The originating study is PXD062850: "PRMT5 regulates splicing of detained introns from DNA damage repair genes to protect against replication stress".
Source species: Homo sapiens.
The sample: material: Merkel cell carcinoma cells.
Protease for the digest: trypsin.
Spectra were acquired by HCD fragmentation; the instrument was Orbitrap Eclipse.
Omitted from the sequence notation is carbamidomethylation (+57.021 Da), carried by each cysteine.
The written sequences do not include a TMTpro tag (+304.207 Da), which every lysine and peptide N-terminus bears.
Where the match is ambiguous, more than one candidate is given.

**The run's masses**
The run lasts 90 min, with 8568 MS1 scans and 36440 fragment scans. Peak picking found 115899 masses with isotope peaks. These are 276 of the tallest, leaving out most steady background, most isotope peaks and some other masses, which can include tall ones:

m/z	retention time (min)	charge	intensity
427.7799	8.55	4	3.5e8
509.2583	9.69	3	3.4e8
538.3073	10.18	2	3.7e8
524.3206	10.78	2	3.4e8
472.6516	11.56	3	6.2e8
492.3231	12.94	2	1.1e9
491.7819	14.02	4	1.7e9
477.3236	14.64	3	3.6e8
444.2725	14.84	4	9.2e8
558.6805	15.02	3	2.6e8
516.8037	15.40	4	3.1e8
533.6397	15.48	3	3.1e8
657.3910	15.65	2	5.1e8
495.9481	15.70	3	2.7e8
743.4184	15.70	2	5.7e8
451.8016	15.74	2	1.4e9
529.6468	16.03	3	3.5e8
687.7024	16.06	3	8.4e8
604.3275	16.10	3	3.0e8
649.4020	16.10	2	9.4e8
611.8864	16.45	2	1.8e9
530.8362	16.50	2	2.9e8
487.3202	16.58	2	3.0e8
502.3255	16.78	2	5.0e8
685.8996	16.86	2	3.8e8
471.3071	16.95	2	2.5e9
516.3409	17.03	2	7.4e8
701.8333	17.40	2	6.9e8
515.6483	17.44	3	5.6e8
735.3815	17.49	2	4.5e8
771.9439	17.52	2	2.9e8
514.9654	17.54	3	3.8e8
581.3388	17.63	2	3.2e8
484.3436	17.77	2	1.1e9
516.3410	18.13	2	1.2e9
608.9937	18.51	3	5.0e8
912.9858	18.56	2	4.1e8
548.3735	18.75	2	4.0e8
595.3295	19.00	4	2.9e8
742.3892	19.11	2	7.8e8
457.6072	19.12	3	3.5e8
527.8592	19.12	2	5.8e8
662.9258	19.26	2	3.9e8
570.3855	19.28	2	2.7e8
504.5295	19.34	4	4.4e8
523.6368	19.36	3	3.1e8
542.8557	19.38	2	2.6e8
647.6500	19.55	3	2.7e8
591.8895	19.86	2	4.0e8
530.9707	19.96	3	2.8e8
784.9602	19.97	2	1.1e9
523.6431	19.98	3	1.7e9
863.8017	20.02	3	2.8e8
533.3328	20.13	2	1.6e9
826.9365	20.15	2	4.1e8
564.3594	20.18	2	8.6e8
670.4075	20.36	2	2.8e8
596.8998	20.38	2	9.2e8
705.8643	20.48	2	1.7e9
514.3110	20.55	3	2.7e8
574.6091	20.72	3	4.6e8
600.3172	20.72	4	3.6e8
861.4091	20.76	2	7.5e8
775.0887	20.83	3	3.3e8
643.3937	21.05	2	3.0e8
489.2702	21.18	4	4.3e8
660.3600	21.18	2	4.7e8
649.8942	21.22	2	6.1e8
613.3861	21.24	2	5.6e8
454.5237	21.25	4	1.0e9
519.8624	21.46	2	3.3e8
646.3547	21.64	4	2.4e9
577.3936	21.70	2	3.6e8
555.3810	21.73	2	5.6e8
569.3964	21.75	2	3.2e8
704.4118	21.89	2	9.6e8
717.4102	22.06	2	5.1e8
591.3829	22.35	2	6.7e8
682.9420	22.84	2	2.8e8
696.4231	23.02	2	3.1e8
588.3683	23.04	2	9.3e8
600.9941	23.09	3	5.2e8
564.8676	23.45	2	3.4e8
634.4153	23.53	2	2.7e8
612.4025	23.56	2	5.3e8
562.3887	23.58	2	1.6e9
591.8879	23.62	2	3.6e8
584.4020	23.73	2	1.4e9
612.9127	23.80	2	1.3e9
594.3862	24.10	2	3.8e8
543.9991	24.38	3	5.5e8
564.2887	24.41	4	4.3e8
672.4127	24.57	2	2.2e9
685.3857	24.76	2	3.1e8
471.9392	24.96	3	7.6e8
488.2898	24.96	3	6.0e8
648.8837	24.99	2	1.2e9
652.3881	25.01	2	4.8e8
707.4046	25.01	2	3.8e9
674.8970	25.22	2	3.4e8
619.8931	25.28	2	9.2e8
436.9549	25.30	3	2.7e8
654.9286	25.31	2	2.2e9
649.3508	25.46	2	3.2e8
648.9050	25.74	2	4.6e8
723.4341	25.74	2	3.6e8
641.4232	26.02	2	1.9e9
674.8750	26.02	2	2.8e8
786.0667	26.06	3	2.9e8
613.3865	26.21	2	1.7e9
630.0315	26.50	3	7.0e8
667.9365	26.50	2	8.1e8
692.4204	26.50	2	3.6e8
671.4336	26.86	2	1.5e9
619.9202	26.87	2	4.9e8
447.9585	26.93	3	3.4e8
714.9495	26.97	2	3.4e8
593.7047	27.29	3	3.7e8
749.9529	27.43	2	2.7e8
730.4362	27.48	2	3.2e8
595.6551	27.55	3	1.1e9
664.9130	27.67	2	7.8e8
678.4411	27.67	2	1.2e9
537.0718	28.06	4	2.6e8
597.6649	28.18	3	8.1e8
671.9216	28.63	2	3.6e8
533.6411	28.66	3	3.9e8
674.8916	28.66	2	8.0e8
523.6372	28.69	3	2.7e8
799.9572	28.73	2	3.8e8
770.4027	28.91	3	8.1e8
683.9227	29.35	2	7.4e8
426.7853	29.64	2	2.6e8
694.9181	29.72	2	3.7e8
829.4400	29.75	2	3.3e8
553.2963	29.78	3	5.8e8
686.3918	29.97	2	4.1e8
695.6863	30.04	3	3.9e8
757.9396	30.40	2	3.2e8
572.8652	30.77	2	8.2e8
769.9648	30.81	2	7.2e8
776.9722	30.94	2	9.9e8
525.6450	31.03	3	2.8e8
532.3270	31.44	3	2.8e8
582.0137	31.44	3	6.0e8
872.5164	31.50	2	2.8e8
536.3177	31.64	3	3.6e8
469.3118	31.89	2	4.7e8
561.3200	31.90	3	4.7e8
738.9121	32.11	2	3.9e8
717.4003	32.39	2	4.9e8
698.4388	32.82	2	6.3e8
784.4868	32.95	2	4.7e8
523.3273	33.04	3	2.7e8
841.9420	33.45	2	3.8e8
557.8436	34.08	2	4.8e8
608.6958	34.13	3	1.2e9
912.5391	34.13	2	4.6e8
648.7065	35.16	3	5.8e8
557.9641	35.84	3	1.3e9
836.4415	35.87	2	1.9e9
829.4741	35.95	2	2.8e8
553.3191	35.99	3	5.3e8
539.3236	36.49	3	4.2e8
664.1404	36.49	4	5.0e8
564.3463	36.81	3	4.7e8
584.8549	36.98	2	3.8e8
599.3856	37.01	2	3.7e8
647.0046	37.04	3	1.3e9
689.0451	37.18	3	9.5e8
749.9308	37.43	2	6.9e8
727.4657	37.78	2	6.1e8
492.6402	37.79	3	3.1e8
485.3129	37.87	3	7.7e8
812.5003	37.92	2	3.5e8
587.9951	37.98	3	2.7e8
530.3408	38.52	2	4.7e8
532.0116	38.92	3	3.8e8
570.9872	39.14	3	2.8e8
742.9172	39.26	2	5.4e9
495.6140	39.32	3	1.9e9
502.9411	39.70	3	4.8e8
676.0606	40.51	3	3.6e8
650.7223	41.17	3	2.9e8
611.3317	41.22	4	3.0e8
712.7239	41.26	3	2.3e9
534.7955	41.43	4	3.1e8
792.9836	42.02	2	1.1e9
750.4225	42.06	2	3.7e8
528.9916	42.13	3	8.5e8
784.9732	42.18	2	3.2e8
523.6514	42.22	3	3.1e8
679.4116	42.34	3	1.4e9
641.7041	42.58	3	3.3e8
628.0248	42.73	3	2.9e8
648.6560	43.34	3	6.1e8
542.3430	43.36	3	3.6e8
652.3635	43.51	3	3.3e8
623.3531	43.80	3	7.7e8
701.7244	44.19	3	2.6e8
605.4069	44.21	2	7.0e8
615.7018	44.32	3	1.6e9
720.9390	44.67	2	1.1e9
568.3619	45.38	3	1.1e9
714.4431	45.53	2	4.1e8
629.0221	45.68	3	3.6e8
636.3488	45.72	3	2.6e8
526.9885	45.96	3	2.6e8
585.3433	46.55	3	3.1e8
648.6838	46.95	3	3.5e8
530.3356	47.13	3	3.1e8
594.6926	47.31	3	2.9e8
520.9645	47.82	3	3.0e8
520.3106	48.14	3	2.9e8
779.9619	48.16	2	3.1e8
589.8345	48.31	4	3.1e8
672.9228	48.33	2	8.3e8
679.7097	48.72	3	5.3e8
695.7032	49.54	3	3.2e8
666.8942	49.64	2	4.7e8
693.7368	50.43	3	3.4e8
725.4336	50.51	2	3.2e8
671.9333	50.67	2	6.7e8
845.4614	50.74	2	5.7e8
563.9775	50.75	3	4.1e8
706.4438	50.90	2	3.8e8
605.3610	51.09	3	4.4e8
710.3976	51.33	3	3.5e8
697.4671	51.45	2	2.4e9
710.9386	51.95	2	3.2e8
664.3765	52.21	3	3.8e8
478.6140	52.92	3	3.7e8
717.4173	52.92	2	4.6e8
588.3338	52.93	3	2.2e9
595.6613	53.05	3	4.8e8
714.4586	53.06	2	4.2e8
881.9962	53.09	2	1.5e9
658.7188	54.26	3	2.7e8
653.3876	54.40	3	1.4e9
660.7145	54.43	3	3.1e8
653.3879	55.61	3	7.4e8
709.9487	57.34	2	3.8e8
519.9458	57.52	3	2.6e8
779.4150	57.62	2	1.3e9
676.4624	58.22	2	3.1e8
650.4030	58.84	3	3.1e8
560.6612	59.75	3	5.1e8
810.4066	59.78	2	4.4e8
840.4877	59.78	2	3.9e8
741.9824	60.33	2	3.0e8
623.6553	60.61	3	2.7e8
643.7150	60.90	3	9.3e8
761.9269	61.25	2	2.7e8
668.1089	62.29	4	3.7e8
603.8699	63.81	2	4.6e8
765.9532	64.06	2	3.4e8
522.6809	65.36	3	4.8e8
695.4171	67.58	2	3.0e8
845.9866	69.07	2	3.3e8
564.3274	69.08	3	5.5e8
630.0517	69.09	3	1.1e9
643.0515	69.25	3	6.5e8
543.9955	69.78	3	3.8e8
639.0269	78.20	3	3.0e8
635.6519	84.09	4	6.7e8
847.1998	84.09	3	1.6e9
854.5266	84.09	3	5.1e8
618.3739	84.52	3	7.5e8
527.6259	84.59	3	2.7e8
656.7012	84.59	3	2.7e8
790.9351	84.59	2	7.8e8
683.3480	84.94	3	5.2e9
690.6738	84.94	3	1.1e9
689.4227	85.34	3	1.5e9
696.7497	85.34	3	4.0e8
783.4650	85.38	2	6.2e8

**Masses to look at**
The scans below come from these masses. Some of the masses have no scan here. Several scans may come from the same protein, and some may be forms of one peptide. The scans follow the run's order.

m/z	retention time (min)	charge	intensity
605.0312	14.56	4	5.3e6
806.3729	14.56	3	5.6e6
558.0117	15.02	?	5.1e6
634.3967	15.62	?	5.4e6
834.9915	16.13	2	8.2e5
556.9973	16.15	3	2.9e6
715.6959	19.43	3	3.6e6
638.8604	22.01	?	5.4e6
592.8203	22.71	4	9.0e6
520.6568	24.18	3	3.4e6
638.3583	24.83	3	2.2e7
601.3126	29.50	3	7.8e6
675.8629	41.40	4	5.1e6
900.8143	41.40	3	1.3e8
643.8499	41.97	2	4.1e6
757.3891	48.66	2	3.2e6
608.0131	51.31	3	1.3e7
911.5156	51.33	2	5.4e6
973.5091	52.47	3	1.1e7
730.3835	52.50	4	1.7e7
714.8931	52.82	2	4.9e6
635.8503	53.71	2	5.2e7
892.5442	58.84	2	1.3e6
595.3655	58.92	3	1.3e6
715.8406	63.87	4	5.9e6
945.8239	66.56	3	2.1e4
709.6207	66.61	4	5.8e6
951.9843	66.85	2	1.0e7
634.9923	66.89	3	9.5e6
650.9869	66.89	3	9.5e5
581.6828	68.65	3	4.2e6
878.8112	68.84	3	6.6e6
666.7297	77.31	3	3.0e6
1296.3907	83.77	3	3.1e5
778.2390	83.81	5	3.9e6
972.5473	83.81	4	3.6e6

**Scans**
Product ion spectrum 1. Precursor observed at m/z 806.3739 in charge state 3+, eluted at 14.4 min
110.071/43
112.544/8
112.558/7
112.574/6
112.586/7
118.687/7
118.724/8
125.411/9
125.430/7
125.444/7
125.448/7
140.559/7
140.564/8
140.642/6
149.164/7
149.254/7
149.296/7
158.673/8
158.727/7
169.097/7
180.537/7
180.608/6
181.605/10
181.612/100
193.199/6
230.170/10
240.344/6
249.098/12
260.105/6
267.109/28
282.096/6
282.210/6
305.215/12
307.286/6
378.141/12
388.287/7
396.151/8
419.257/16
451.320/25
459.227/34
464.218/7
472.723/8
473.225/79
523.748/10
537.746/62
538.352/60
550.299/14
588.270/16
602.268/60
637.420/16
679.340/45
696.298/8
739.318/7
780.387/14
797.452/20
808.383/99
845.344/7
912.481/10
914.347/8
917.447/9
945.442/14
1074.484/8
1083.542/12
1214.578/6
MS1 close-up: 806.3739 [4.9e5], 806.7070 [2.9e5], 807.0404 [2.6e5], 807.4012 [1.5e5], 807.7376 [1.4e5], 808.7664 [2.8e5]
Call: NMEEHEEMGNDCVSK
Reliability: 99%
Assigned peaks:
* 110.071 = imm(H)
* 249.098 = int. EH-H2O
* 260.105 = int. CV
* 267.109 = int. EH
* 305.215 = whole tag
* 378.141 = int. EEH-H2O
* 396.151 = int. EEH
* 419.257 = b1
* 451.320 = y1
* 464.218 = b5-H2O²⁺
* 473.225 = b5²⁺
* 537.746 = b6²⁺
* 538.352 = y2
* 550.299 = b2
* 602.268 = b7²⁺
* 637.420 = y3
* 679.340 = b3
* 696.298 = b9²⁺
* 780.387 = a4
* 797.452 = y4
* 808.383 = b4
* 912.481 = y5
* 917.447 = a5
* 945.442 = b5
* 1074.484 = b6
* 1083.542 = y7
* 1214.578 = y8

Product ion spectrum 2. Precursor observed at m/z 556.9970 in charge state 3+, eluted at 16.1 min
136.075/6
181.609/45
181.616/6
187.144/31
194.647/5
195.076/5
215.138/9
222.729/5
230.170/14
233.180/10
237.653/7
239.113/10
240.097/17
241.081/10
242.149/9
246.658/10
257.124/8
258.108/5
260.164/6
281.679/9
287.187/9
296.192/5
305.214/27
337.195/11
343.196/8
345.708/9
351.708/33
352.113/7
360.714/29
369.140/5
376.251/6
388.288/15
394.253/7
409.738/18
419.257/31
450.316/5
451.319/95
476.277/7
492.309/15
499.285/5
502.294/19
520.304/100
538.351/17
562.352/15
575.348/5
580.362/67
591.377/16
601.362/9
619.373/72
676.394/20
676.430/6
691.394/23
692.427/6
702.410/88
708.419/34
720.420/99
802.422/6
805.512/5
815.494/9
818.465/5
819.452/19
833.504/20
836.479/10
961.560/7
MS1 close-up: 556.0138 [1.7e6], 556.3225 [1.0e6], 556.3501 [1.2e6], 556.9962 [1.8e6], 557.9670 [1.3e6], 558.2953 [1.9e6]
Call: NTVTIQQEK
Reliability: 99%
Assigned peaks:
* 187.144 = int. TI-CO
* 215.138 = int. TI
* 240.097 = int. QE-H2O
* 242.149 = int. IQ
* 257.124 = int. QQ
* 258.108 = int. QE
* 281.679 = y2-H2O²⁺
* 305.214 = whole tag
* 343.196 = int. TIQ
* 345.708 = y3-H2O²⁺
* 409.738 = y4-H2O²⁺
* 419.257 = b1
* 451.319 = y1
* 492.309 = a2
* 502.294 = b2-H2O
* 520.304 = b2
* 562.352 = y2-H2O
* 575.348 = y7²⁺
* 580.362 = y2
* 591.377 = a3
* 601.362 = b3-H2O
* 619.373 = b3
* 691.394 = y3-NH3
* 692.427 = a4
* 702.410 = b4-H2O
* 708.419 = y3
* 720.420 = b4
* 805.512 = a5
* 815.494 = b5-H2O
* 818.465 = y4-H2O
* 819.452 = y4-NH3
* 833.504 = b5
* 836.479 = y4
* 961.560 = b6

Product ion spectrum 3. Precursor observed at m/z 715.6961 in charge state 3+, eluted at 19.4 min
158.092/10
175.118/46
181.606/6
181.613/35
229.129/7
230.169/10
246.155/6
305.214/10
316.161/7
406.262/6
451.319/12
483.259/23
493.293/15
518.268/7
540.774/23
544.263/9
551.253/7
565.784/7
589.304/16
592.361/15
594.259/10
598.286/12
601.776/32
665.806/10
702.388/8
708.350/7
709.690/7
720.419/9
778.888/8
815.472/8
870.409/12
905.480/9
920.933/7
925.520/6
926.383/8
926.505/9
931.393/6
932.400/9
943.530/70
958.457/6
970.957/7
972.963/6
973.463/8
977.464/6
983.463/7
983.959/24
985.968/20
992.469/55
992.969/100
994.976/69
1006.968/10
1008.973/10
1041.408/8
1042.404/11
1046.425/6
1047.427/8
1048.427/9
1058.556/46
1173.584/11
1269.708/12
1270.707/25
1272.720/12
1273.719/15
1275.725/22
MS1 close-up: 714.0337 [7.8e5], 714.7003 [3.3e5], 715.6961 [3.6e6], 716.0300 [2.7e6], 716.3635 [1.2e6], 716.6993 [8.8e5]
Call: TSVQTEDDQLIAGQSAR with a sodium ion in place of a proton (+21.982 Da) (unlocalised)
Reliability: 90%
Assigned peaks:
* 158.092 = y1-NH3
* 175.118 = y1
* 229.129 = y2-NH3
* 246.155 = y2
* 305.214 = whole tag
* 316.161 = y3-NH3
* 406.262 = b1
* 493.293 = b2
* 518.268 = y5
* 589.304 = y6
* 592.361 = b3
* 598.286 = y11²⁺
* 702.388 = y7
* 709.690 = parent-H2O³⁺
* 720.419 = b4
* 815.472 = y8
* 870.409 = y16²⁺
* 925.520 = y9-H2O
* 926.505 = y9-NH3
* 943.530 = y9
* 1058.556 = y10

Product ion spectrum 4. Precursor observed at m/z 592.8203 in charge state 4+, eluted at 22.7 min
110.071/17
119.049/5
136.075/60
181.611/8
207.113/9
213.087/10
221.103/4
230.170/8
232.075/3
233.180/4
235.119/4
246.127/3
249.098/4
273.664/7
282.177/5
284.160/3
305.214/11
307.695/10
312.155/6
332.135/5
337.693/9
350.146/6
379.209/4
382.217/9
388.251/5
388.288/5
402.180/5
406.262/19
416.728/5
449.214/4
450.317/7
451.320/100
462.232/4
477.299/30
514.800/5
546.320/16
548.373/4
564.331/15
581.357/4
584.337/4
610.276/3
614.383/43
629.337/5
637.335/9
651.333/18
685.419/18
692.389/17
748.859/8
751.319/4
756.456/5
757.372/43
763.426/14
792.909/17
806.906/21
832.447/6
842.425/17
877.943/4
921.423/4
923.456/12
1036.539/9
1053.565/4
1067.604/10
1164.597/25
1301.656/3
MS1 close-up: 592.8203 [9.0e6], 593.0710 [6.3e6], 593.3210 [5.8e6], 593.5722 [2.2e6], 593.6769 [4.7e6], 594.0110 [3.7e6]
Call: TASQACLQHPDVAAYK
Reliability: 99%
Assigned peaks:
* 110.071 = imm(H)
* 136.075 = imm(Y)
* 213.087 = int. PD
* 232.075 = int. AC
* 235.119 = int. HP
* 305.214 = whole tag
* 307.695 = y2²⁺
* 312.155 = int. PDV
* 350.146 = int. HPD
* 379.209 = int. LQH
* 402.180 = int. CLQ
* 406.262 = b1
* 449.214 = int. HPDV
* 451.320 = y1
* 477.299 = b2
* 546.320 = b3-H2O
* 564.331 = b3
* 614.383 = y2
* 651.333 = b9²⁺
* 685.419 = y3
* 692.389 = b4
* 748.859 = b11-NH3²⁺
* 756.456 = y4
* 757.372 = b11²⁺
* 763.426 = b5
* 806.906 = b12²⁺
* 842.425 = b13²⁺
* 877.943 = b14²⁺
* 923.456 = b6
* 1036.539 = b7
* 1067.604 = y7
* 1164.597 = b8
* 1301.656 = b9

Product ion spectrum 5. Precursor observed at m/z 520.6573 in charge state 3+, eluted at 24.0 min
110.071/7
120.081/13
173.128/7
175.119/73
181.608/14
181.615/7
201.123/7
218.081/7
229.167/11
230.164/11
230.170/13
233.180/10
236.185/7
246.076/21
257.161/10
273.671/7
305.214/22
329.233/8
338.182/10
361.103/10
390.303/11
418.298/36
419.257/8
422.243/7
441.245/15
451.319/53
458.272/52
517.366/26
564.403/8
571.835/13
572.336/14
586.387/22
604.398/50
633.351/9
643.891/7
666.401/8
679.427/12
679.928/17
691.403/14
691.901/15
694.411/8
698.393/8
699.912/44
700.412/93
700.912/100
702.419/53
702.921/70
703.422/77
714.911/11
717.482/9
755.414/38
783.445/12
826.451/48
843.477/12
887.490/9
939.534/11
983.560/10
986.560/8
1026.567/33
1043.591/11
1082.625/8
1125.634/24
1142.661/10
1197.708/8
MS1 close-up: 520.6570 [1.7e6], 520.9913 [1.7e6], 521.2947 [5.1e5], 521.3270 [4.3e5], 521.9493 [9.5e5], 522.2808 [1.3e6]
Call: LVSIAGTRPSVR
Reliability: 99%
Assigned peaks:
* 175.119 = y1
* 257.161 = y2-NH3
* 305.214 = whole tag
* 390.303 = a1
* 418.298 = b1
* 422.243 = y8²⁺
* 441.245 = y4-NH3
* 458.272 = y4
* 517.366 = b2
* 571.835 = y11²⁺
* 572.336 = y11²⁺ iso1
* 586.387 = b3-H2O
* 604.398 = b3
* 643.891 = b10²⁺
* 698.393 = y6-NH3
* 717.482 = b4
* 755.414 = y7-NH3
* 826.451 = y8-NH3
* 843.477 = y8
* 939.534 = y9-NH3
* 1026.567 = y10-NH3
* 1043.591 = y10
* 1125.634 = y11-NH3
* 1142.661 = y11

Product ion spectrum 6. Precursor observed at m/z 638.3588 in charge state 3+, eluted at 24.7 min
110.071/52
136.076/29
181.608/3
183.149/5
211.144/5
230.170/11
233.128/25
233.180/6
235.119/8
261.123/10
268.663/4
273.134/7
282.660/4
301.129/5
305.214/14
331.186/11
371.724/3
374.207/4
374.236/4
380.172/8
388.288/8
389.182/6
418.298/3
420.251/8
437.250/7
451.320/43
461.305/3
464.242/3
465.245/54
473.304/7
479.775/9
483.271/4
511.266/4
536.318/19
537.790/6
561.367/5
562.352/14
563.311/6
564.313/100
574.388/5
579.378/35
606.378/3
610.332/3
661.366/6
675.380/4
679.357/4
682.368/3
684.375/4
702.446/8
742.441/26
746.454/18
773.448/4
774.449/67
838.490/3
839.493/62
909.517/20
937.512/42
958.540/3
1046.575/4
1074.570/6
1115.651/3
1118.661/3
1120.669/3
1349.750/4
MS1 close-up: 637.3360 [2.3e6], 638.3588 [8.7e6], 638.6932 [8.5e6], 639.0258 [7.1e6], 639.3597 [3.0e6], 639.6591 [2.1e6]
Call: CVPLYHPYQK
Reliability: 99%
Assigned peaks:
* 110.071 = imm(H)
* 136.076 = imm(Y)
* 183.149 = int. PL-CO
* 211.144 = int. PL
* 233.128 = int. PY-CO
* 235.119 = int. HP
* 261.123 = int. PY
* 273.134 = int. YH-CO
* 301.129 = int. YH
* 305.214 = whole tag
* 371.724 = y3²⁺
* 374.207 = int. PLY
* 389.182 = int. PYQ
* 420.251 = y4²⁺
* 437.250 = a1
* 451.320 = y1
* 465.245 = b1
* 511.266 = int. PLYH
* 536.318 = a2
* 537.790 = b6²⁺
* 561.367 = y2-H2O
* 562.352 = y2-NH3
* 564.313 = b2
* 579.378 = y2
* 661.366 = b3
* 675.380 = y8²⁺
* 742.441 = y3
* 746.454 = a4
* 774.449 = b4
* 839.493 = y4
* 909.517 = a5
* 937.512 = b5
* 1046.575 = a6
* 1074.570 = b6
* 1349.750 = y8

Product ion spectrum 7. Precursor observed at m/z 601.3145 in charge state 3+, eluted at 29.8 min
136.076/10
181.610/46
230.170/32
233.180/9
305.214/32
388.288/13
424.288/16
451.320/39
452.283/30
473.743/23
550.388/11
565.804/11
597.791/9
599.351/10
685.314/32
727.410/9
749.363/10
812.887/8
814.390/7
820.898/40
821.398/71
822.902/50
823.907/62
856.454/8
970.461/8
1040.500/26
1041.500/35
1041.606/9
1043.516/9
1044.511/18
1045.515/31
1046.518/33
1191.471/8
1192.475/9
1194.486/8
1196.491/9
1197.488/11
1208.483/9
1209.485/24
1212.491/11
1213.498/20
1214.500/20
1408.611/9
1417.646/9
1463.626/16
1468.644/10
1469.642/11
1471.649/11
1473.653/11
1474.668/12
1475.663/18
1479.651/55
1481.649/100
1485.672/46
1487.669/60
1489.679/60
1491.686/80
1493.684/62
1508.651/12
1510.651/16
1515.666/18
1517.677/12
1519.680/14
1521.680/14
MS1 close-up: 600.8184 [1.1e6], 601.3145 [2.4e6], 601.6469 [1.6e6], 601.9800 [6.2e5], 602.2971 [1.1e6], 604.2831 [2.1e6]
Call: FFQEENTEK with a sodium ion in place of a proton (+21.982 Da); the site is not settled
Reliability: 40%
Assigned peaks:
* 305.214 = whole tag
* 424.288 = a1
* 451.320 = y1
* 452.283 = b1
* 473.743 = y5²⁺
* 599.351 = b2
* 727.410 = b3
* 856.454 = b4

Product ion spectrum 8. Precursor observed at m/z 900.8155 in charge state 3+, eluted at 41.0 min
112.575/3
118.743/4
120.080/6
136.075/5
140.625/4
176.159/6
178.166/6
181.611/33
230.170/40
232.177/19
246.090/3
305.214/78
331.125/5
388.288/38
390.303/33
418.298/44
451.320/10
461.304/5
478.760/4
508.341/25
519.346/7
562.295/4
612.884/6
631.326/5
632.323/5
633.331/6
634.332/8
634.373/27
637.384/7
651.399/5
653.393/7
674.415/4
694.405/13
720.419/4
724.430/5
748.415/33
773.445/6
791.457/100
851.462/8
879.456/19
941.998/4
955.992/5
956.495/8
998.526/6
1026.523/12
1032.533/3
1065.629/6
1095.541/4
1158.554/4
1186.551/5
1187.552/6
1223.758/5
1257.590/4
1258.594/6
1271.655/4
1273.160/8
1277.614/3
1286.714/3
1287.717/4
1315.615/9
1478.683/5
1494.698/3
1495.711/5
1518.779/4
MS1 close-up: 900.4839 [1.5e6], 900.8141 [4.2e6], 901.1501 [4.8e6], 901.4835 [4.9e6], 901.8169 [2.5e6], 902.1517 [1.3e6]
Call: ITDNMFCAGYKPGEGK
Reliability: 99%
Assigned peaks:
* 120.080 = imm(F)
* 136.075 = imm(Y)
* 246.090 = int. NM
* 305.214 = whole tag
* 331.125 = int. TDN
* 390.303 = a1
* 418.298 = b1
* 451.320 = y1
* 508.341 = y2
* 519.346 = b2
* 634.373 = b3
* 637.384 = y3
* 653.393 = int. GYK
* 694.405 = y4
* 720.419 = a4
* 724.430 = int. AGYK
* 748.415 = b4
* 773.445 = y5-H2O
* 791.457 = y5
* 851.462 = a5
* 879.456 = b5
* 998.526 = a6
* 1026.523 = b6
* 1032.533 = b13²⁺
* 1158.554 = a7
* 1186.551 = b7
* 1187.552 = b7 iso1
* 1223.758 = y6
* 1257.590 = b8
* 1258.594 = b8 iso1

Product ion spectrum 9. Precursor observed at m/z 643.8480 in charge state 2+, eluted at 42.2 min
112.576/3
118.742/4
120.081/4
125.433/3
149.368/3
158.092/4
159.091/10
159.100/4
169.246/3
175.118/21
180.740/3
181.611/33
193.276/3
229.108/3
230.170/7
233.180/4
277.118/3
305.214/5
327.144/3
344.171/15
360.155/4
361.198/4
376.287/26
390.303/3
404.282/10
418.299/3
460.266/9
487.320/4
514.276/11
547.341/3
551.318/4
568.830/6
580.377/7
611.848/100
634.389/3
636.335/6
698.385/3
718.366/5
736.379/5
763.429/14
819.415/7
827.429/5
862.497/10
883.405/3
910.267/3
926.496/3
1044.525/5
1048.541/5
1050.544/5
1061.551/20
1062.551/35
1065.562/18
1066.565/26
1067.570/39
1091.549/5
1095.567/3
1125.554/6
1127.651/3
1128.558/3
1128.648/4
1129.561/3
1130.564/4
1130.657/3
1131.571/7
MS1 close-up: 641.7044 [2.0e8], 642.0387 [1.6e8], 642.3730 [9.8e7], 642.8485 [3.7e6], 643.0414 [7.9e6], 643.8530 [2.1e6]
Call: VM(ox)FEVWR
Reliability: 99%
Assigned peaks:
* 120.081 = imm(F)
* 158.092 = y1-NH3
* 159.091 = imm(W)
* 175.118 = y1
* 305.214 = whole tag
* 344.171 = y2-NH3
* 361.198 = y2
* 376.287 = a1
* 404.282 = b1
* 460.266 = y3
* 487.320 = b2-CH4SO
* 551.318 = b2
* 611.848 = parent-CH4SO²⁺
* 634.389 = b3-CH4SO
* 698.385 = b3
* 718.366 = y5-H2O
* 736.379 = y5
* 763.429 = b4-CH4SO
* 819.415 = y6-CH4SO
* 827.429 = b4
* 862.497 = b5-CH4SO
* 883.405 = y6
* 926.496 = b5

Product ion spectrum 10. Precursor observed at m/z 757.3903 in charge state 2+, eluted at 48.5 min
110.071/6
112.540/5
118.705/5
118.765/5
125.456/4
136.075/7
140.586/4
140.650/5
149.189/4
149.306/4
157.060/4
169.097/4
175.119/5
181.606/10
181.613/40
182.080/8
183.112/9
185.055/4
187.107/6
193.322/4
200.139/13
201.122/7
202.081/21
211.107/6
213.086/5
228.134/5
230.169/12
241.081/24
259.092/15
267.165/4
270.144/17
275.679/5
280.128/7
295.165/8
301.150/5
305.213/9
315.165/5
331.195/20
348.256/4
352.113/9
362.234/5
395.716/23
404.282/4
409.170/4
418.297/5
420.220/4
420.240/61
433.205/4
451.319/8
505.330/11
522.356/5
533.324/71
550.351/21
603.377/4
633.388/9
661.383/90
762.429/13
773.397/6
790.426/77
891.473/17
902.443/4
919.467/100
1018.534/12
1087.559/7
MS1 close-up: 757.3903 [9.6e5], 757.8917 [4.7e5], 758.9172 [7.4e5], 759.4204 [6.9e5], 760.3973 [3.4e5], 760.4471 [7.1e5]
Call: DLQEEVSNLY
Reliability: 99%
Assigned peaks:
* 136.075 = imm(Y)
* 169.097 = int. VS-H2O
* 182.080 = y1
* 187.107 = int. VS
* 200.139 = int. NL-CO
* 202.081 = int. SN
* 228.134 = int. NL
* 241.081 = int. EE-H2O
* 259.092 = int. EE
* 295.165 = y2
* 301.150 = int. VSN
* 305.213 = whole tag
* 315.165 = int. SNL
* 420.240 = b1
* 505.330 = a2
* 533.324 = b2
* 633.388 = a3
* 661.383 = b3
* 762.429 = a4
* 773.397 = b4-NH3
* 790.426 = b4
* 891.473 = a5
* 902.443 = b5-NH3
* 919.467 = b5
* 1018.534 = b6
* 1087.559 = b7-H2O

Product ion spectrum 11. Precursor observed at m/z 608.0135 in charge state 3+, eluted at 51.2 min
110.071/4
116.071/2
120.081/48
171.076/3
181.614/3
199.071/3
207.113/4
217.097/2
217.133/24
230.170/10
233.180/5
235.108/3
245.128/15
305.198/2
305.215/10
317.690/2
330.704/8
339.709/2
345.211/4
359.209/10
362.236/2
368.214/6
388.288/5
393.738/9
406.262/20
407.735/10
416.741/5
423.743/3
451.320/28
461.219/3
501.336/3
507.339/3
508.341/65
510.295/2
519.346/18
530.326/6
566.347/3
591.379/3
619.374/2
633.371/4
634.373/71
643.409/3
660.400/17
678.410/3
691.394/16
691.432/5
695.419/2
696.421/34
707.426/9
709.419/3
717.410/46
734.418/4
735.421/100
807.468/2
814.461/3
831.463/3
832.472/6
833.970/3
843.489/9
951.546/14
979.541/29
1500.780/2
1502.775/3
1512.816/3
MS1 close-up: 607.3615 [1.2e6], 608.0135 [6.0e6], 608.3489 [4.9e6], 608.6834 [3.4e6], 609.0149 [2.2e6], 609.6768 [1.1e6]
Call: TLDTPFFSTGK
Reliability: 99%
Assigned peaks:
* 120.081 = imm(F)
* 207.113 = int. FS-CO
* 217.097 = int. FS-H2O
* 217.133 = int. PF-CO
* 235.108 = int. FS
* 245.128 = int. PF
* 305.198 = y3²⁺
* 305.215 = whole tag
* 339.709 = y4-H2O²⁺
* 406.262 = b1
* 451.320 = y1
* 501.336 = b2-H2O
* 508.341 = y2
* 519.346 = b2
* 591.379 = y3-H2O
* 634.373 = b3
* 678.410 = y4-H2O
* 696.421 = y4
* 707.426 = a4
* 717.410 = b4-H2O
* 735.421 = b4
* 814.461 = b5-H2O
* 832.472 = b5
* 843.489 = y5
* 951.546 = a6
* 979.541 = b6

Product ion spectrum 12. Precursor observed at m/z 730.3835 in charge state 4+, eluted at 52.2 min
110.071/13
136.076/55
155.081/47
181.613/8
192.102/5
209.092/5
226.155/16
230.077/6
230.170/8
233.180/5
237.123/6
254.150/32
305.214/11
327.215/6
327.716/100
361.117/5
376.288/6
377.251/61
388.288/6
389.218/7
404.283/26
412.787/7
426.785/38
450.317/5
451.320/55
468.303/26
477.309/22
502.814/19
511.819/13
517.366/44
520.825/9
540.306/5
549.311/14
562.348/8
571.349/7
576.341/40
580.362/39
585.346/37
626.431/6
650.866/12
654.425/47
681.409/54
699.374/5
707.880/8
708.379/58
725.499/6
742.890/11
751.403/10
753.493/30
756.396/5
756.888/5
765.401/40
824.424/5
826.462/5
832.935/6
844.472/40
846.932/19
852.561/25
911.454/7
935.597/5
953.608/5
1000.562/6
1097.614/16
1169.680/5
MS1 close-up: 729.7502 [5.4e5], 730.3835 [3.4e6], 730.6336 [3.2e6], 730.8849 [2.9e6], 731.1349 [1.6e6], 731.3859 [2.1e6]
Call: VIHVVTSEMDNYEPGVYTEK
Reliability: 99%
Assigned peaks:
* 110.071 = imm(H)
* 136.076 = imm(Y)
* 155.081 = int. PG
* 230.077 = int. DN
* 254.150 = int. PGV
* 305.214 = whole tag
* 327.716 = b3²⁺
* 361.117 = int. MDN
* 376.288 = a1
* 377.251 = b4²⁺
* 404.283 = b1
* 426.785 = b5²⁺
* 451.320 = y1
* 468.303 = b6-H2O²⁺
* 477.309 = b6²⁺
* 511.819 = b7-H2O²⁺
* 517.366 = b2
* 520.825 = b7²⁺
* 540.306 = y7-H2O²⁺
* 549.311 = y7²⁺
* 562.348 = y2-H2O
* 576.341 = b8-H2O²⁺
* 580.362 = y2
* 585.346 = b8²⁺
* 626.431 = a3
* 650.866 = b9²⁺
* 654.425 = b3
* 681.409 = y3
* 699.374 = b10-H2O²⁺
* 708.379 = b10²⁺
* 725.499 = a4
* 753.493 = b4
* 756.396 = b11-H2O²⁺
* 756.888 = b11-NH3²⁺
* 765.401 = b11²⁺
* 826.462 = y4-H2O
* 844.472 = y4
* 846.932 = b12²⁺
* 852.561 = b5
* 911.454 = b13²⁺
* 935.597 = b6-H2O
* 953.608 = b6
* 1000.562 = y6
* 1097.614 = y7
* 1169.680 = b8

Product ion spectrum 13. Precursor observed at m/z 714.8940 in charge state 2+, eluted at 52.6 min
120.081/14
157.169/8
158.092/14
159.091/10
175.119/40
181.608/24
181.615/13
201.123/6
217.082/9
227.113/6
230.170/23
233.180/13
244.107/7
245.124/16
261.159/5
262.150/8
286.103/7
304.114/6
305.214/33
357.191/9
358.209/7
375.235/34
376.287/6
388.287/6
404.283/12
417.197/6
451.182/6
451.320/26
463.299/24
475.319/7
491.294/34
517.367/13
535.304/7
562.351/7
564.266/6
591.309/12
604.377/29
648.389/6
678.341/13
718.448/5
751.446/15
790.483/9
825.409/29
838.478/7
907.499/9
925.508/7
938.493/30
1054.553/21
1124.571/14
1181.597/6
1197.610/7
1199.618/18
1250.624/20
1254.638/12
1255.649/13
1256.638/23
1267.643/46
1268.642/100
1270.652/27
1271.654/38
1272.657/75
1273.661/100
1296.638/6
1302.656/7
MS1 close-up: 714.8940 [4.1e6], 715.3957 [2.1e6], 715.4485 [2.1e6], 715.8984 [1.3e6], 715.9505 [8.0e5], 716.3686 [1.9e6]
Call: WIFSSELSR
Reliability: 99%
Assigned peaks:
* 120.081 = imm(F)
* 158.092 = y1-NH3
* 159.091 = imm(W)
* 175.119 = y1
* 245.124 = y2-NH3
* 262.150 = y2
* 286.103 = int. SSE-H2O
* 304.114 = int. SSE
* 305.214 = whole tag
* 358.209 = y3-NH3
* 375.235 = y3
* 417.197 = int. SSEL
* 451.182 = int. FSSE
* 463.299 = a1
* 491.294 = b1
* 591.309 = y5
* 604.377 = b2
* 678.341 = y6
* 751.446 = b3
* 825.409 = y7
* 838.478 = b4
* 907.499 = b5-H2O
* 925.508 = b5
* 938.493 = y8
* 1054.553 = b6

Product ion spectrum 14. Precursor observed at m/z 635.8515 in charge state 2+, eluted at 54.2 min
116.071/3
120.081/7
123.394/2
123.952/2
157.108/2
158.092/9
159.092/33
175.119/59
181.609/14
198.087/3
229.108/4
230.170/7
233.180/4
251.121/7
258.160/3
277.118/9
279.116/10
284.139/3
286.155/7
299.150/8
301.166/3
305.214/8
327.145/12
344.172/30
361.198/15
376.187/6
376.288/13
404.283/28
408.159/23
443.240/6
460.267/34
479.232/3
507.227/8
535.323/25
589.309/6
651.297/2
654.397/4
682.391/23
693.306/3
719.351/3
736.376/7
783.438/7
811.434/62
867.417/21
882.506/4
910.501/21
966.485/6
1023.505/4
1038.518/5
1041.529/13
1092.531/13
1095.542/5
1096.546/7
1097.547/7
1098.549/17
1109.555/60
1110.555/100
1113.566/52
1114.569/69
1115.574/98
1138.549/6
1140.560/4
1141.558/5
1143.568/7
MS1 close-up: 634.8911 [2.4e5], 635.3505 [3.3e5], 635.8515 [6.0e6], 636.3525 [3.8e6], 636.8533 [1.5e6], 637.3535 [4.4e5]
Relative to scan 9, the neutral mass is about 15.99 Da lighter. Shared peaks include that scan's b1, y1, y2, y3 and y5. Moved by the same mass: scan 9's b2 to 535.323, b3 to 682.391, b4 to 811.434, b5 to 910.501, y6 to 867.417.
Call: VMFEVWR
Reliability: 99%
Assigned peaks:
* 120.081 = imm(F)
* 157.108 = y1-H2O
* 158.092 = y1-NH3
* 159.092 = imm(W)
* 175.119 = y1
* 286.155 = y4-H2O²⁺
* 305.214 = whole tag
* 344.172 = y2-NH3
* 361.198 = y2
* 376.187 = int. FEV
* 376.288 = a1
* 404.283 = b1
* 408.159 = int. MFE
* 443.240 = y3-NH3
* 460.267 = y3
* 507.227 = int. MFEV
* 535.323 = b2
* 589.309 = y4
* 654.397 = a3
* 682.391 = b3
* 719.351 = y5-NH3
* 736.376 = y5
* 783.438 = a4
* 811.434 = b4
* 867.417 = y6
* 882.506 = a5
* 910.501 = b5

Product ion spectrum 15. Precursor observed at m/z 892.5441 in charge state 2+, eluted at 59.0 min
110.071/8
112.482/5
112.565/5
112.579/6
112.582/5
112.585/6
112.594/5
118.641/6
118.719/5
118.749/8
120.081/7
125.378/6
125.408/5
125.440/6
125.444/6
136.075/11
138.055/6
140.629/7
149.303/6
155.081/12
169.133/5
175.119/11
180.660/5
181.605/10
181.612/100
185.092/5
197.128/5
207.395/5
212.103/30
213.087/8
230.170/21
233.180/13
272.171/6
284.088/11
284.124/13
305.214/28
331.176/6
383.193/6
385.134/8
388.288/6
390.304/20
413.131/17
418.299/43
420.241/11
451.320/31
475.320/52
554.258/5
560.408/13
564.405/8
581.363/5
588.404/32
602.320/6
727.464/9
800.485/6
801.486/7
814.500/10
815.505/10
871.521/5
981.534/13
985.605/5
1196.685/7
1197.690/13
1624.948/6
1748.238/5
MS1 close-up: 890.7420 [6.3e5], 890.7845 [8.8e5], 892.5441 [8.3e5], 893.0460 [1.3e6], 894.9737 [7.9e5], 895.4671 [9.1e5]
Call: LGIPDAVSYIK
Reliability: 99%
Assigned peaks:
* 136.075 = imm(Y)
* 284.124 = int. PDA
* 305.214 = whole tag
* 383.193 = int. GIPD
* 390.304 = a1
* 418.299 = b1
* 451.320 = y1
* 475.320 = b2
* 560.408 = a3
* 564.405 = y2
* 588.404 = b3
* 727.464 = y3
* 800.485 = b5
* 814.500 = y4
* 815.505 = y4 iso1
* 871.521 = b6
* 1196.685 = y8

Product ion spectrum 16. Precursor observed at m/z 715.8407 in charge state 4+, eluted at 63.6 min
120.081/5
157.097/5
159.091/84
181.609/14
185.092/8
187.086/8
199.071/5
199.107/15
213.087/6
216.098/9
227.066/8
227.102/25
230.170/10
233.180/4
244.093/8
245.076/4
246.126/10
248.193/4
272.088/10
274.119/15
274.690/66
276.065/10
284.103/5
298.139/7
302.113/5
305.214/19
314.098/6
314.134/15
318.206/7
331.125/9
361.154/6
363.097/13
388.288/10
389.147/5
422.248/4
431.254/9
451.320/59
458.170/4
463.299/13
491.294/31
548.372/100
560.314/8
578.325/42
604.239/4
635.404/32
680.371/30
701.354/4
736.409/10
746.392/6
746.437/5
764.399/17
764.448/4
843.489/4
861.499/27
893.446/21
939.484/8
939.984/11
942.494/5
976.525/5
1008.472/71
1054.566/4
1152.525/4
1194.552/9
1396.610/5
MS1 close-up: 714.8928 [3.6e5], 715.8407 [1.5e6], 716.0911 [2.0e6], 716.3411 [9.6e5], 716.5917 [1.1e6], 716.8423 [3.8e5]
Call: WSWEDWSDCLSQDPESPK
Reliability: 99%
Assigned peaks:
* 157.097 = int. SP-CO
* 159.091 = imm(W)
* 185.092 = int. SP
* 199.107 = int. PE-CO
* 213.087 = int. DP
* 216.098 = int. SQ
* 227.066 = int. ED-H2O
* 227.102 = int. PE
* 244.093 = int. QD
* 245.076 = int. ED
* 274.119 = int. SW
* 274.690 = y2²⁺
* 276.065 = int. DC
* 302.113 = int. DW
* 305.214 = whole tag
* 314.134 = int. PES
* 318.206 = y3²⁺
* 331.125 = int. SQD
* 361.154 = int. CLS
* 363.097 = int. SDC
* 389.147 = int. DWS
* 422.248 = y5-H2O²⁺
* 431.254 = y5²⁺
* 451.320 = y1
* 463.299 = a1
* 491.294 = b1
* 548.372 = y2
* 560.314 = b2-H2O
* 578.325 = b2
* 635.404 = y3
* 736.409 = a3
* 746.392 = b3-H2O
* 746.437 = y4-H2O
* 764.399 = b3
* 764.448 = y4
* 843.489 = y5-H2O
* 861.499 = y5
* 893.446 = b4
* 976.525 = y6
* 1008.472 = b5
* 1194.552 = b6
* 1396.610 = b8

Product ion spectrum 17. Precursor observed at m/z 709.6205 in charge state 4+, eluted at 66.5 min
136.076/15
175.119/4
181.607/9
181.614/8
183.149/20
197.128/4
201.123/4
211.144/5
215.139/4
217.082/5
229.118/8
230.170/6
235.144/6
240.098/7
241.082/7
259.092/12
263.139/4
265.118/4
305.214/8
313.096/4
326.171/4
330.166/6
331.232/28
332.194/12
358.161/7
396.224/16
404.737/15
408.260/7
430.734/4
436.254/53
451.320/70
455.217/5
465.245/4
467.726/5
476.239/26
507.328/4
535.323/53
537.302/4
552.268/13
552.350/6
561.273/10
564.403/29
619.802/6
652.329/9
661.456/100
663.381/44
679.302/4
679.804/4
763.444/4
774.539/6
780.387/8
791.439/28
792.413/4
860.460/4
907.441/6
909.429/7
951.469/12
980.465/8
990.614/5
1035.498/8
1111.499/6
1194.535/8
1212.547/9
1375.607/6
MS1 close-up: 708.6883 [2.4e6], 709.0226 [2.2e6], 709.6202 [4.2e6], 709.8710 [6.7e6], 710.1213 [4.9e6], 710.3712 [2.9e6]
Call: MVQQCCTYVEEITDLPIK
Reliability: 99%
Assigned peaks:
* 136.076 = imm(Y)
* 183.149 = int. LP-CO
* 197.128 = int. IT-H2O
* 201.123 = int. VE-CO
* 211.144 = int. LP
* 215.139 = int. IT
* 217.082 = int. TD
* 229.118 = int. VE
* 235.144 = int. YV-CO
* 241.082 = int. EE-H2O
* 259.092 = int. EE
* 263.139 = int. YV
* 265.118 = int. TY
* 305.214 = whole tag
* 326.171 = int. DLP
* 330.166 = int. ITD
* 331.232 = y3²⁺
* 358.161 = int. VEE
* 408.260 = a1
* 436.254 = b1
* 451.320 = y1
* 507.328 = a2
* 535.323 = b2
* 552.350 = y7²⁺
* 564.403 = y2
* 661.456 = y3
* 663.381 = b3
* 763.444 = a4
* 774.539 = y4
* 791.439 = b4
* 951.469 = b5
* 990.614 = y6
* 1111.499 = b6
* 1194.535 = b7-H2O
* 1212.547 = b7
* 1375.607 = b8
Likely also present: MTDQEAIQDLWQWR [z=3] - y1 175.119, b2 537.302, b3 652.329, b4 780.387, b5 909.429, b6 980.465

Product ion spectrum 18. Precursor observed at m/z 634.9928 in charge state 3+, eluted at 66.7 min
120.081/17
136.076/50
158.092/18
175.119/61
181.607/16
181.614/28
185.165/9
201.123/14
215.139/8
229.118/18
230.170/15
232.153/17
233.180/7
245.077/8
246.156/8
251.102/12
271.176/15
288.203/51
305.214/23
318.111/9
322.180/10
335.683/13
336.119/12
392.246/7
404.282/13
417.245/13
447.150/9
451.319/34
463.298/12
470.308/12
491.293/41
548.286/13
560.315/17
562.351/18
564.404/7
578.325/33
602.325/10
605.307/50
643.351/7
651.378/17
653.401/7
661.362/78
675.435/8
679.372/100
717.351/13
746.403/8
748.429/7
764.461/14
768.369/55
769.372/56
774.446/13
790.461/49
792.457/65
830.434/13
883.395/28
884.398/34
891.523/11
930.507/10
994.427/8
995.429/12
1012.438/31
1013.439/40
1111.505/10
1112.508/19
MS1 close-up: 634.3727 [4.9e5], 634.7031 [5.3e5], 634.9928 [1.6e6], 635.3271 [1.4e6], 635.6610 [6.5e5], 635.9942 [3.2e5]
Call: WSTLVEDYGMELR
Reliability: 99%
Assigned peaks:
* 136.076 = imm(Y)
* 158.092 = y1-NH3
* 175.119 = y1
* 201.123 = int. VE-CO
* 215.139 = int. TL
* 229.118 = int. VE
* 245.077 = int. ED
* 271.176 = y2-NH3
* 288.203 = y2
* 305.214 = whole tag
* 318.111 = int. GME
* 336.119 = int. DYG
* 417.245 = y3
* 463.298 = a1
* 491.293 = b1
* 548.286 = y4
* 560.315 = b2-H2O
* 578.325 = b2
* 605.307 = y5
* 651.378 = a3
* 661.362 = b3-H2O
* 679.372 = b3
* 764.461 = a4
* 768.369 = y6
* 774.446 = b4-H2O
* 792.457 = b4
* 883.395 = y7
* 891.523 = b5
* 994.427 = y8-H2O
* 1012.438 = y8
* 1111.505 = y9

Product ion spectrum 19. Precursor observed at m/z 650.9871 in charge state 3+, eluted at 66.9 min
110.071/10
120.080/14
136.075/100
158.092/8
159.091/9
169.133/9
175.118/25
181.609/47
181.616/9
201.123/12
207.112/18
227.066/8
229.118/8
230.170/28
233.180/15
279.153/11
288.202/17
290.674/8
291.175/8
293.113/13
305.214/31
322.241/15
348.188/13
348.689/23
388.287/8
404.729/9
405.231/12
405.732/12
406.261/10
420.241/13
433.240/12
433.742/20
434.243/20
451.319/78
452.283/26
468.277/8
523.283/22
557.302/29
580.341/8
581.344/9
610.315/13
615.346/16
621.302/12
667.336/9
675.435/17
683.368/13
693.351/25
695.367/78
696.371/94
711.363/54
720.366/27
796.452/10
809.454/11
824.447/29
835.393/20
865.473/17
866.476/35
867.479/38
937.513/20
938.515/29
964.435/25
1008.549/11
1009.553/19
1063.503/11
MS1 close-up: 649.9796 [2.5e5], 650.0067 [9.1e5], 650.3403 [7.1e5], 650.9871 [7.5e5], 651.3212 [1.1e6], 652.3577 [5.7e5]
Call: W(diox)STLVEDYGM(ox)ELR
Reliability: 90%
Assigned peaks:
* 136.075 = imm(Y)
* 158.092 = y1-NH3
* 159.091 = imm(W)
* 175.118 = y1
* 288.202 = y2
* 305.214 = whole tag
* 523.283 = b1
* 557.302 = y5-CH4SO
* 610.315 = b2
* 621.302 = y5
* 683.368 = a3
* 693.351 = b3-H2O
* 711.363 = b3
* 720.366 = y6-CH4SO
* 796.452 = a4
* 824.447 = b4
* 835.393 = y7-CH4SO
* 964.435 = y8-CH4SO
* 1063.503 = y9-CH4SO

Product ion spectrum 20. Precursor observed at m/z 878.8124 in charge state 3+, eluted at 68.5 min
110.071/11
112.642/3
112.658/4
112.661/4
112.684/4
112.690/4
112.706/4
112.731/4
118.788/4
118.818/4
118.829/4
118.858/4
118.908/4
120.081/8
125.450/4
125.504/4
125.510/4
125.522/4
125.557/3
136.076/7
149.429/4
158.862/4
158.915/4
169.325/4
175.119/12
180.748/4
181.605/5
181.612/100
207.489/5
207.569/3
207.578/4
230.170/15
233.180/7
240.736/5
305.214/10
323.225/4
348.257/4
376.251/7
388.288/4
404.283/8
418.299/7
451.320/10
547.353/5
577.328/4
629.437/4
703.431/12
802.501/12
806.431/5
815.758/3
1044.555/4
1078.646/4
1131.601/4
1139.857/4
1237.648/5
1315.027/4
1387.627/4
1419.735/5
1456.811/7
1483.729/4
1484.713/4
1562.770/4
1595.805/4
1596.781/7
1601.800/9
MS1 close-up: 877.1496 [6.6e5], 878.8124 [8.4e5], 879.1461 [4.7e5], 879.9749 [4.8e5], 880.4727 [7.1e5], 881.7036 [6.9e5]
Call: VLGEVYLHTWITENTSIPTR selected as M+1
Reliability: 65%
Assigned peaks:
* 110.071 = imm(H)
* 136.076 = imm(Y)
* 175.119 = y1
* 305.214 = whole tag
* 404.283 = b1
* 703.431 = b4
* 802.501 = b5
* 1078.646 = b7
* 1131.601 = y10

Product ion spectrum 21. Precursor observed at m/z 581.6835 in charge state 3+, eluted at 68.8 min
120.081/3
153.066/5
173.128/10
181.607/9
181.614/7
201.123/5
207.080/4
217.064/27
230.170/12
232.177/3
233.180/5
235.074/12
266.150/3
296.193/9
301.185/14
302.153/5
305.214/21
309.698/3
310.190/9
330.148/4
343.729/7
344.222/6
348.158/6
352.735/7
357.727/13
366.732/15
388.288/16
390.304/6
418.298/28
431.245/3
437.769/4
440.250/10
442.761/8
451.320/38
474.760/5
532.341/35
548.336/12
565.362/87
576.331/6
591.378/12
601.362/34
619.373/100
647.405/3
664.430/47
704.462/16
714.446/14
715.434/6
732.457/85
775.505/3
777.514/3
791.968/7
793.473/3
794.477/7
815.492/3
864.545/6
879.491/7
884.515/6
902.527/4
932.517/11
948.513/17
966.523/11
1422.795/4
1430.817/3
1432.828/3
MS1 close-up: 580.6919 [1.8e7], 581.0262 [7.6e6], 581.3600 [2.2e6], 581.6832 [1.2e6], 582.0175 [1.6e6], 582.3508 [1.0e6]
Call: LNSLM(ox)SLVNK
Reliability: 99%
Assigned peaks:
* 173.128 = int. SL-CO
* 201.123 = int. SL
* 207.080 = int. M(ox)S-CO
* 217.064 = int. M(ox)S-H2O
* 235.074 = int. M(ox)S
* 305.214 = whole tag
* 330.148 = int. SLM(ox)-H2O
* 348.158 = int. SLM(ox)
* 390.304 = a1
* 418.298 = b1
* 451.320 = y1
* 532.341 = b2
* 548.336 = y2-NH3
* 565.362 = y2
* 591.378 = a3
* 601.362 = b3-H2O
* 619.373 = b3
* 647.405 = y3-NH3
* 664.430 = y3
* 704.462 = a4
* 714.446 = b4-H2O
* 715.434 = b4-NH3
* 732.457 = b4
* 777.514 = y4
* 815.492 = b5-CH4SO
* 864.545 = y5
* 879.491 = b5
* 902.527 = b6-CH4SO
* 948.513 = b6-H2O
* 966.523 = b6

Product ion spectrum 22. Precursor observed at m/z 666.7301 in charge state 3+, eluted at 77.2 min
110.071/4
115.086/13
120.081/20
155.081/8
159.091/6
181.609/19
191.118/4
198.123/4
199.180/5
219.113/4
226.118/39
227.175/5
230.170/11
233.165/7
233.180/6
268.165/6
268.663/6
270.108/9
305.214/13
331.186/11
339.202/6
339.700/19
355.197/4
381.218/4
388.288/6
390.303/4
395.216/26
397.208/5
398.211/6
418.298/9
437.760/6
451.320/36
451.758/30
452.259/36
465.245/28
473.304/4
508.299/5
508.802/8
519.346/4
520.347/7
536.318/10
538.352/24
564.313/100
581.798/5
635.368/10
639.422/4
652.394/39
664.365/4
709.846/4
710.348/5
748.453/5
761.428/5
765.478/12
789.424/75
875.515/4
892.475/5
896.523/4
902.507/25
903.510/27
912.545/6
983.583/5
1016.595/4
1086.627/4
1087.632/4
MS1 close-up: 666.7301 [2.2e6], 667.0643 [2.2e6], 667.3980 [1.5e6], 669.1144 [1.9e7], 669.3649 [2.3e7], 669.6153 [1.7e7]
Call: CVPQIIAFLNSK
Reliability: 99%
Assigned peaks:
* 120.081 = imm(F)
* 191.118 = int. AF-CO
* 198.123 = int. PQ-CO
* 199.180 = int. II-CO
* 219.113 = int. AF
* 226.118 = int. PQ
* 227.175 = int. II
* 305.214 = whole tag
* 339.202 = int. PQI
* 451.320 = y1
* 465.245 = b1
* 536.318 = a2
* 538.352 = y2
* 564.313 = b2
* 635.368 = y3-NH3
* 652.394 = y3
* 748.453 = y4-NH3
* 761.428 = a4
* 765.478 = y4
* 789.424 = b4
* 902.507 = b5
* 903.510 = b5 iso1
* 912.545 = y5
* 983.583 = y6
* 1086.627 = b7
* 1087.632 = b7 iso1

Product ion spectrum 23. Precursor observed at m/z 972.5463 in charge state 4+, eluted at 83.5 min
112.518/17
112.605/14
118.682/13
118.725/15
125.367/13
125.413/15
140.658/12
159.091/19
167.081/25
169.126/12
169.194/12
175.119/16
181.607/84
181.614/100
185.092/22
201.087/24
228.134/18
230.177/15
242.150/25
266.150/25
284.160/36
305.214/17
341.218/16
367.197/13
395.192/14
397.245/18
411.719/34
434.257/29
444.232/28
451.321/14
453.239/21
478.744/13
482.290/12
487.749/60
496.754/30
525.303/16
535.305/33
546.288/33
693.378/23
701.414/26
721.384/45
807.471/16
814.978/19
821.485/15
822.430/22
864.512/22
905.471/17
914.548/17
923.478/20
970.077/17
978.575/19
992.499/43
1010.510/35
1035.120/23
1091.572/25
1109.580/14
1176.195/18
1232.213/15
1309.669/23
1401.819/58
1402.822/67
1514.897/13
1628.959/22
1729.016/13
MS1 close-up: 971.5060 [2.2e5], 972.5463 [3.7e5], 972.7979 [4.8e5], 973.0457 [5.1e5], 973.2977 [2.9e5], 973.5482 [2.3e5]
Call: ETWTTSVAEVQPSVLQVVNLPLVERPVCK
Reliability: 99%
Assigned peaks:
* 159.091 = imm(W)
* 266.150 = int. PSV-H2O
* 284.160 = int. PSV
* 305.214 = whole tag
* 341.218 = int. VLQ
* 397.245 = int. PSVL
* 434.257 = b1
* 451.321 = y1
* 482.290 = y5²⁺
* 525.303 = int. PSVLQ
* 535.305 = b2
* 701.414 = y9²⁺
* 721.384 = b3
* 807.471 = y4
* 814.978 = y11²⁺
* 822.430 = b4
* 864.512 = y12²⁺
* 905.471 = b5-H2O
* 923.478 = b5
* 992.499 = b6-H2O
* 1010.510 = b6
* 1091.572 = b7-H2O
* 1109.580 = b7
* 1176.195 = y18²⁺
* 1309.669 = b9
* 1401.819 = y9
* 1402.822 = y9 iso1
* 1514.897 = y10
* 1628.959 = y11

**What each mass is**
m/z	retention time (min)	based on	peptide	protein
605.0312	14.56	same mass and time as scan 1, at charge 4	NMEEHEEMGNDCVSK	CENPC
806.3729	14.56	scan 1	NMEEHEEMGNDCVSK	CENPC
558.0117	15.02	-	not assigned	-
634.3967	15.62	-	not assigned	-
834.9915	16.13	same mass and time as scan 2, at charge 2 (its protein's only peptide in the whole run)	NTVTIQQEK	SASS6 (rests on one peptide)
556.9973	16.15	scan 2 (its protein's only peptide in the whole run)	NTVTIQQEK	SASS6 (rests on one peptide)
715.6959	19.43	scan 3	TSVQTEDDQLIAGQSAR + a sodium ion in place of a proton (+21.982 Da) (site open)	CTNNA1 (or a close relative)
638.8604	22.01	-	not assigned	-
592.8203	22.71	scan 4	TASQACLQHPDVAAYK	CTNNA1
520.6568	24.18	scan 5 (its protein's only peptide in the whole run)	LVSIAGTRPSVR	ELP4 (rests on one peptide)
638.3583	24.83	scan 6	CVPLYHPYQK	GTF3C4
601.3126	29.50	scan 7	FFQEENTEK and a sodium ion in place of a proton (+21.982 Da), position not fixed by the fragments (only a guess)	PSMD12, if the peptide is right
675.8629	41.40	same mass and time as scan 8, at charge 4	ITDNMFCAGYKPGEGK	F2 of Bos taurus, a contaminant
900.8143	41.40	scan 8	ITDNMFCAGYKPGEGK	F2 of Bos taurus, a contaminant
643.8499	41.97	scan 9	VM(ox)FEVWR	NCBP1
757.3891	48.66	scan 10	DLQEEVSNLY	UFL1
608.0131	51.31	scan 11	TLDTPFFSTGK	CENPC
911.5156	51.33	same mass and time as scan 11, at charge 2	TLDTPFFSTGK	CENPC
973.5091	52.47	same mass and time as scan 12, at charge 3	VIHVVTSEMDNYEPGVYTEK	CTNNA1
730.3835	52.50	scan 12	VIHVVTSEMDNYEPGVYTEK	CTNNA1
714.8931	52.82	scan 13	WIFSSELSR	NCBP1
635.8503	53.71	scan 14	VMFEVWR	NCBP1
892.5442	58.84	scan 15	LGIPDAVSYIK	UFL1
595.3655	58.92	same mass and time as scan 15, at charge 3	LGIPDAVSYIK	UFL1
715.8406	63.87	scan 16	WSWEDWSDCLSQDPESPK	NCBP1
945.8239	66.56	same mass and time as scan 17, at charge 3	MVQQCCTYVEEITDLPIK	PSMD12
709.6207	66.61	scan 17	MVQQCCTYVEEITDLPIK	PSMD12
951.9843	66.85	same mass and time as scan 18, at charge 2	WSTLVEDYGMELR	PSMD12
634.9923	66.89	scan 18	WSTLVEDYGMELR	PSMD12
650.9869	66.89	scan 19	W(diox)STLVEDYGM(ox)ELR	PSMD12
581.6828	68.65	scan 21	LNSLM(ox)SLVNK	PSMD12
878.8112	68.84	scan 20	VLGEVYLHTWITENTSIPTR selected as M+1 (uncertain)	GTF3C4, if the peptide is right
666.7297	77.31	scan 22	CVPQIIAFLNSK	UFL1
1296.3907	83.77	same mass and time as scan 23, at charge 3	ETWTTSVAEVQPSVLQVVNLPLVERPVCK	F2 of Bos taurus, a contaminant
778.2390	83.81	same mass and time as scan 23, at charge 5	ETWTTSVAEVQPSVLQVVNLPLVERPVCK	F2 of Bos taurus, a contaminant
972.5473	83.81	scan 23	ETWTTSVAEVQPSVLQVVNLPLVERPVCK	F2 of Bos taurus, a contaminant

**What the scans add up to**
- Scans 1 and 11: 2 peptides of Centromere protein C (CENPC, Q03188). These scans cover residues 461-475 and 861-871 of its 943 residues.
- Scans 3, 4 and 12: 3 peptides of Catenin alpha-1 (CTNNA1, P35221). These scans cover residues 223-238, 552-571 and 654-670 of its 906 residues. 1 of the peptides could also come from a close relative.
- Scans 8 and 23: 2 peptides of Prothrombin (F2, P00735, Bos taurus), a common contaminant. These scans cover residues 512-540 and 547-562 of its 625 residues.
- Scans 9, 13, 14 and 16: 3 peptides of Nuclear cap-binding protein subunit 1 (NCBP1, Q09161). These scans cover residues 428-445, 589-595 and 622-630 of its 790 residues.
- Scans 10, 15 and 22: 3 peptides of E3 UFM1-protein ligase 1 (UFL1, O94874). These scans cover residues 275-285, 539-548 and 708-719 of its 794 residues.
- Scans 17, 18, 19 and 21: 3 peptides of 26S proteasome non-ATPase regulatory subunit 12 (PSMD12, O00232). These scans cover residues 104-121, 317-329 and 432-441 of its 456 residues. Scan 7 may belong here too.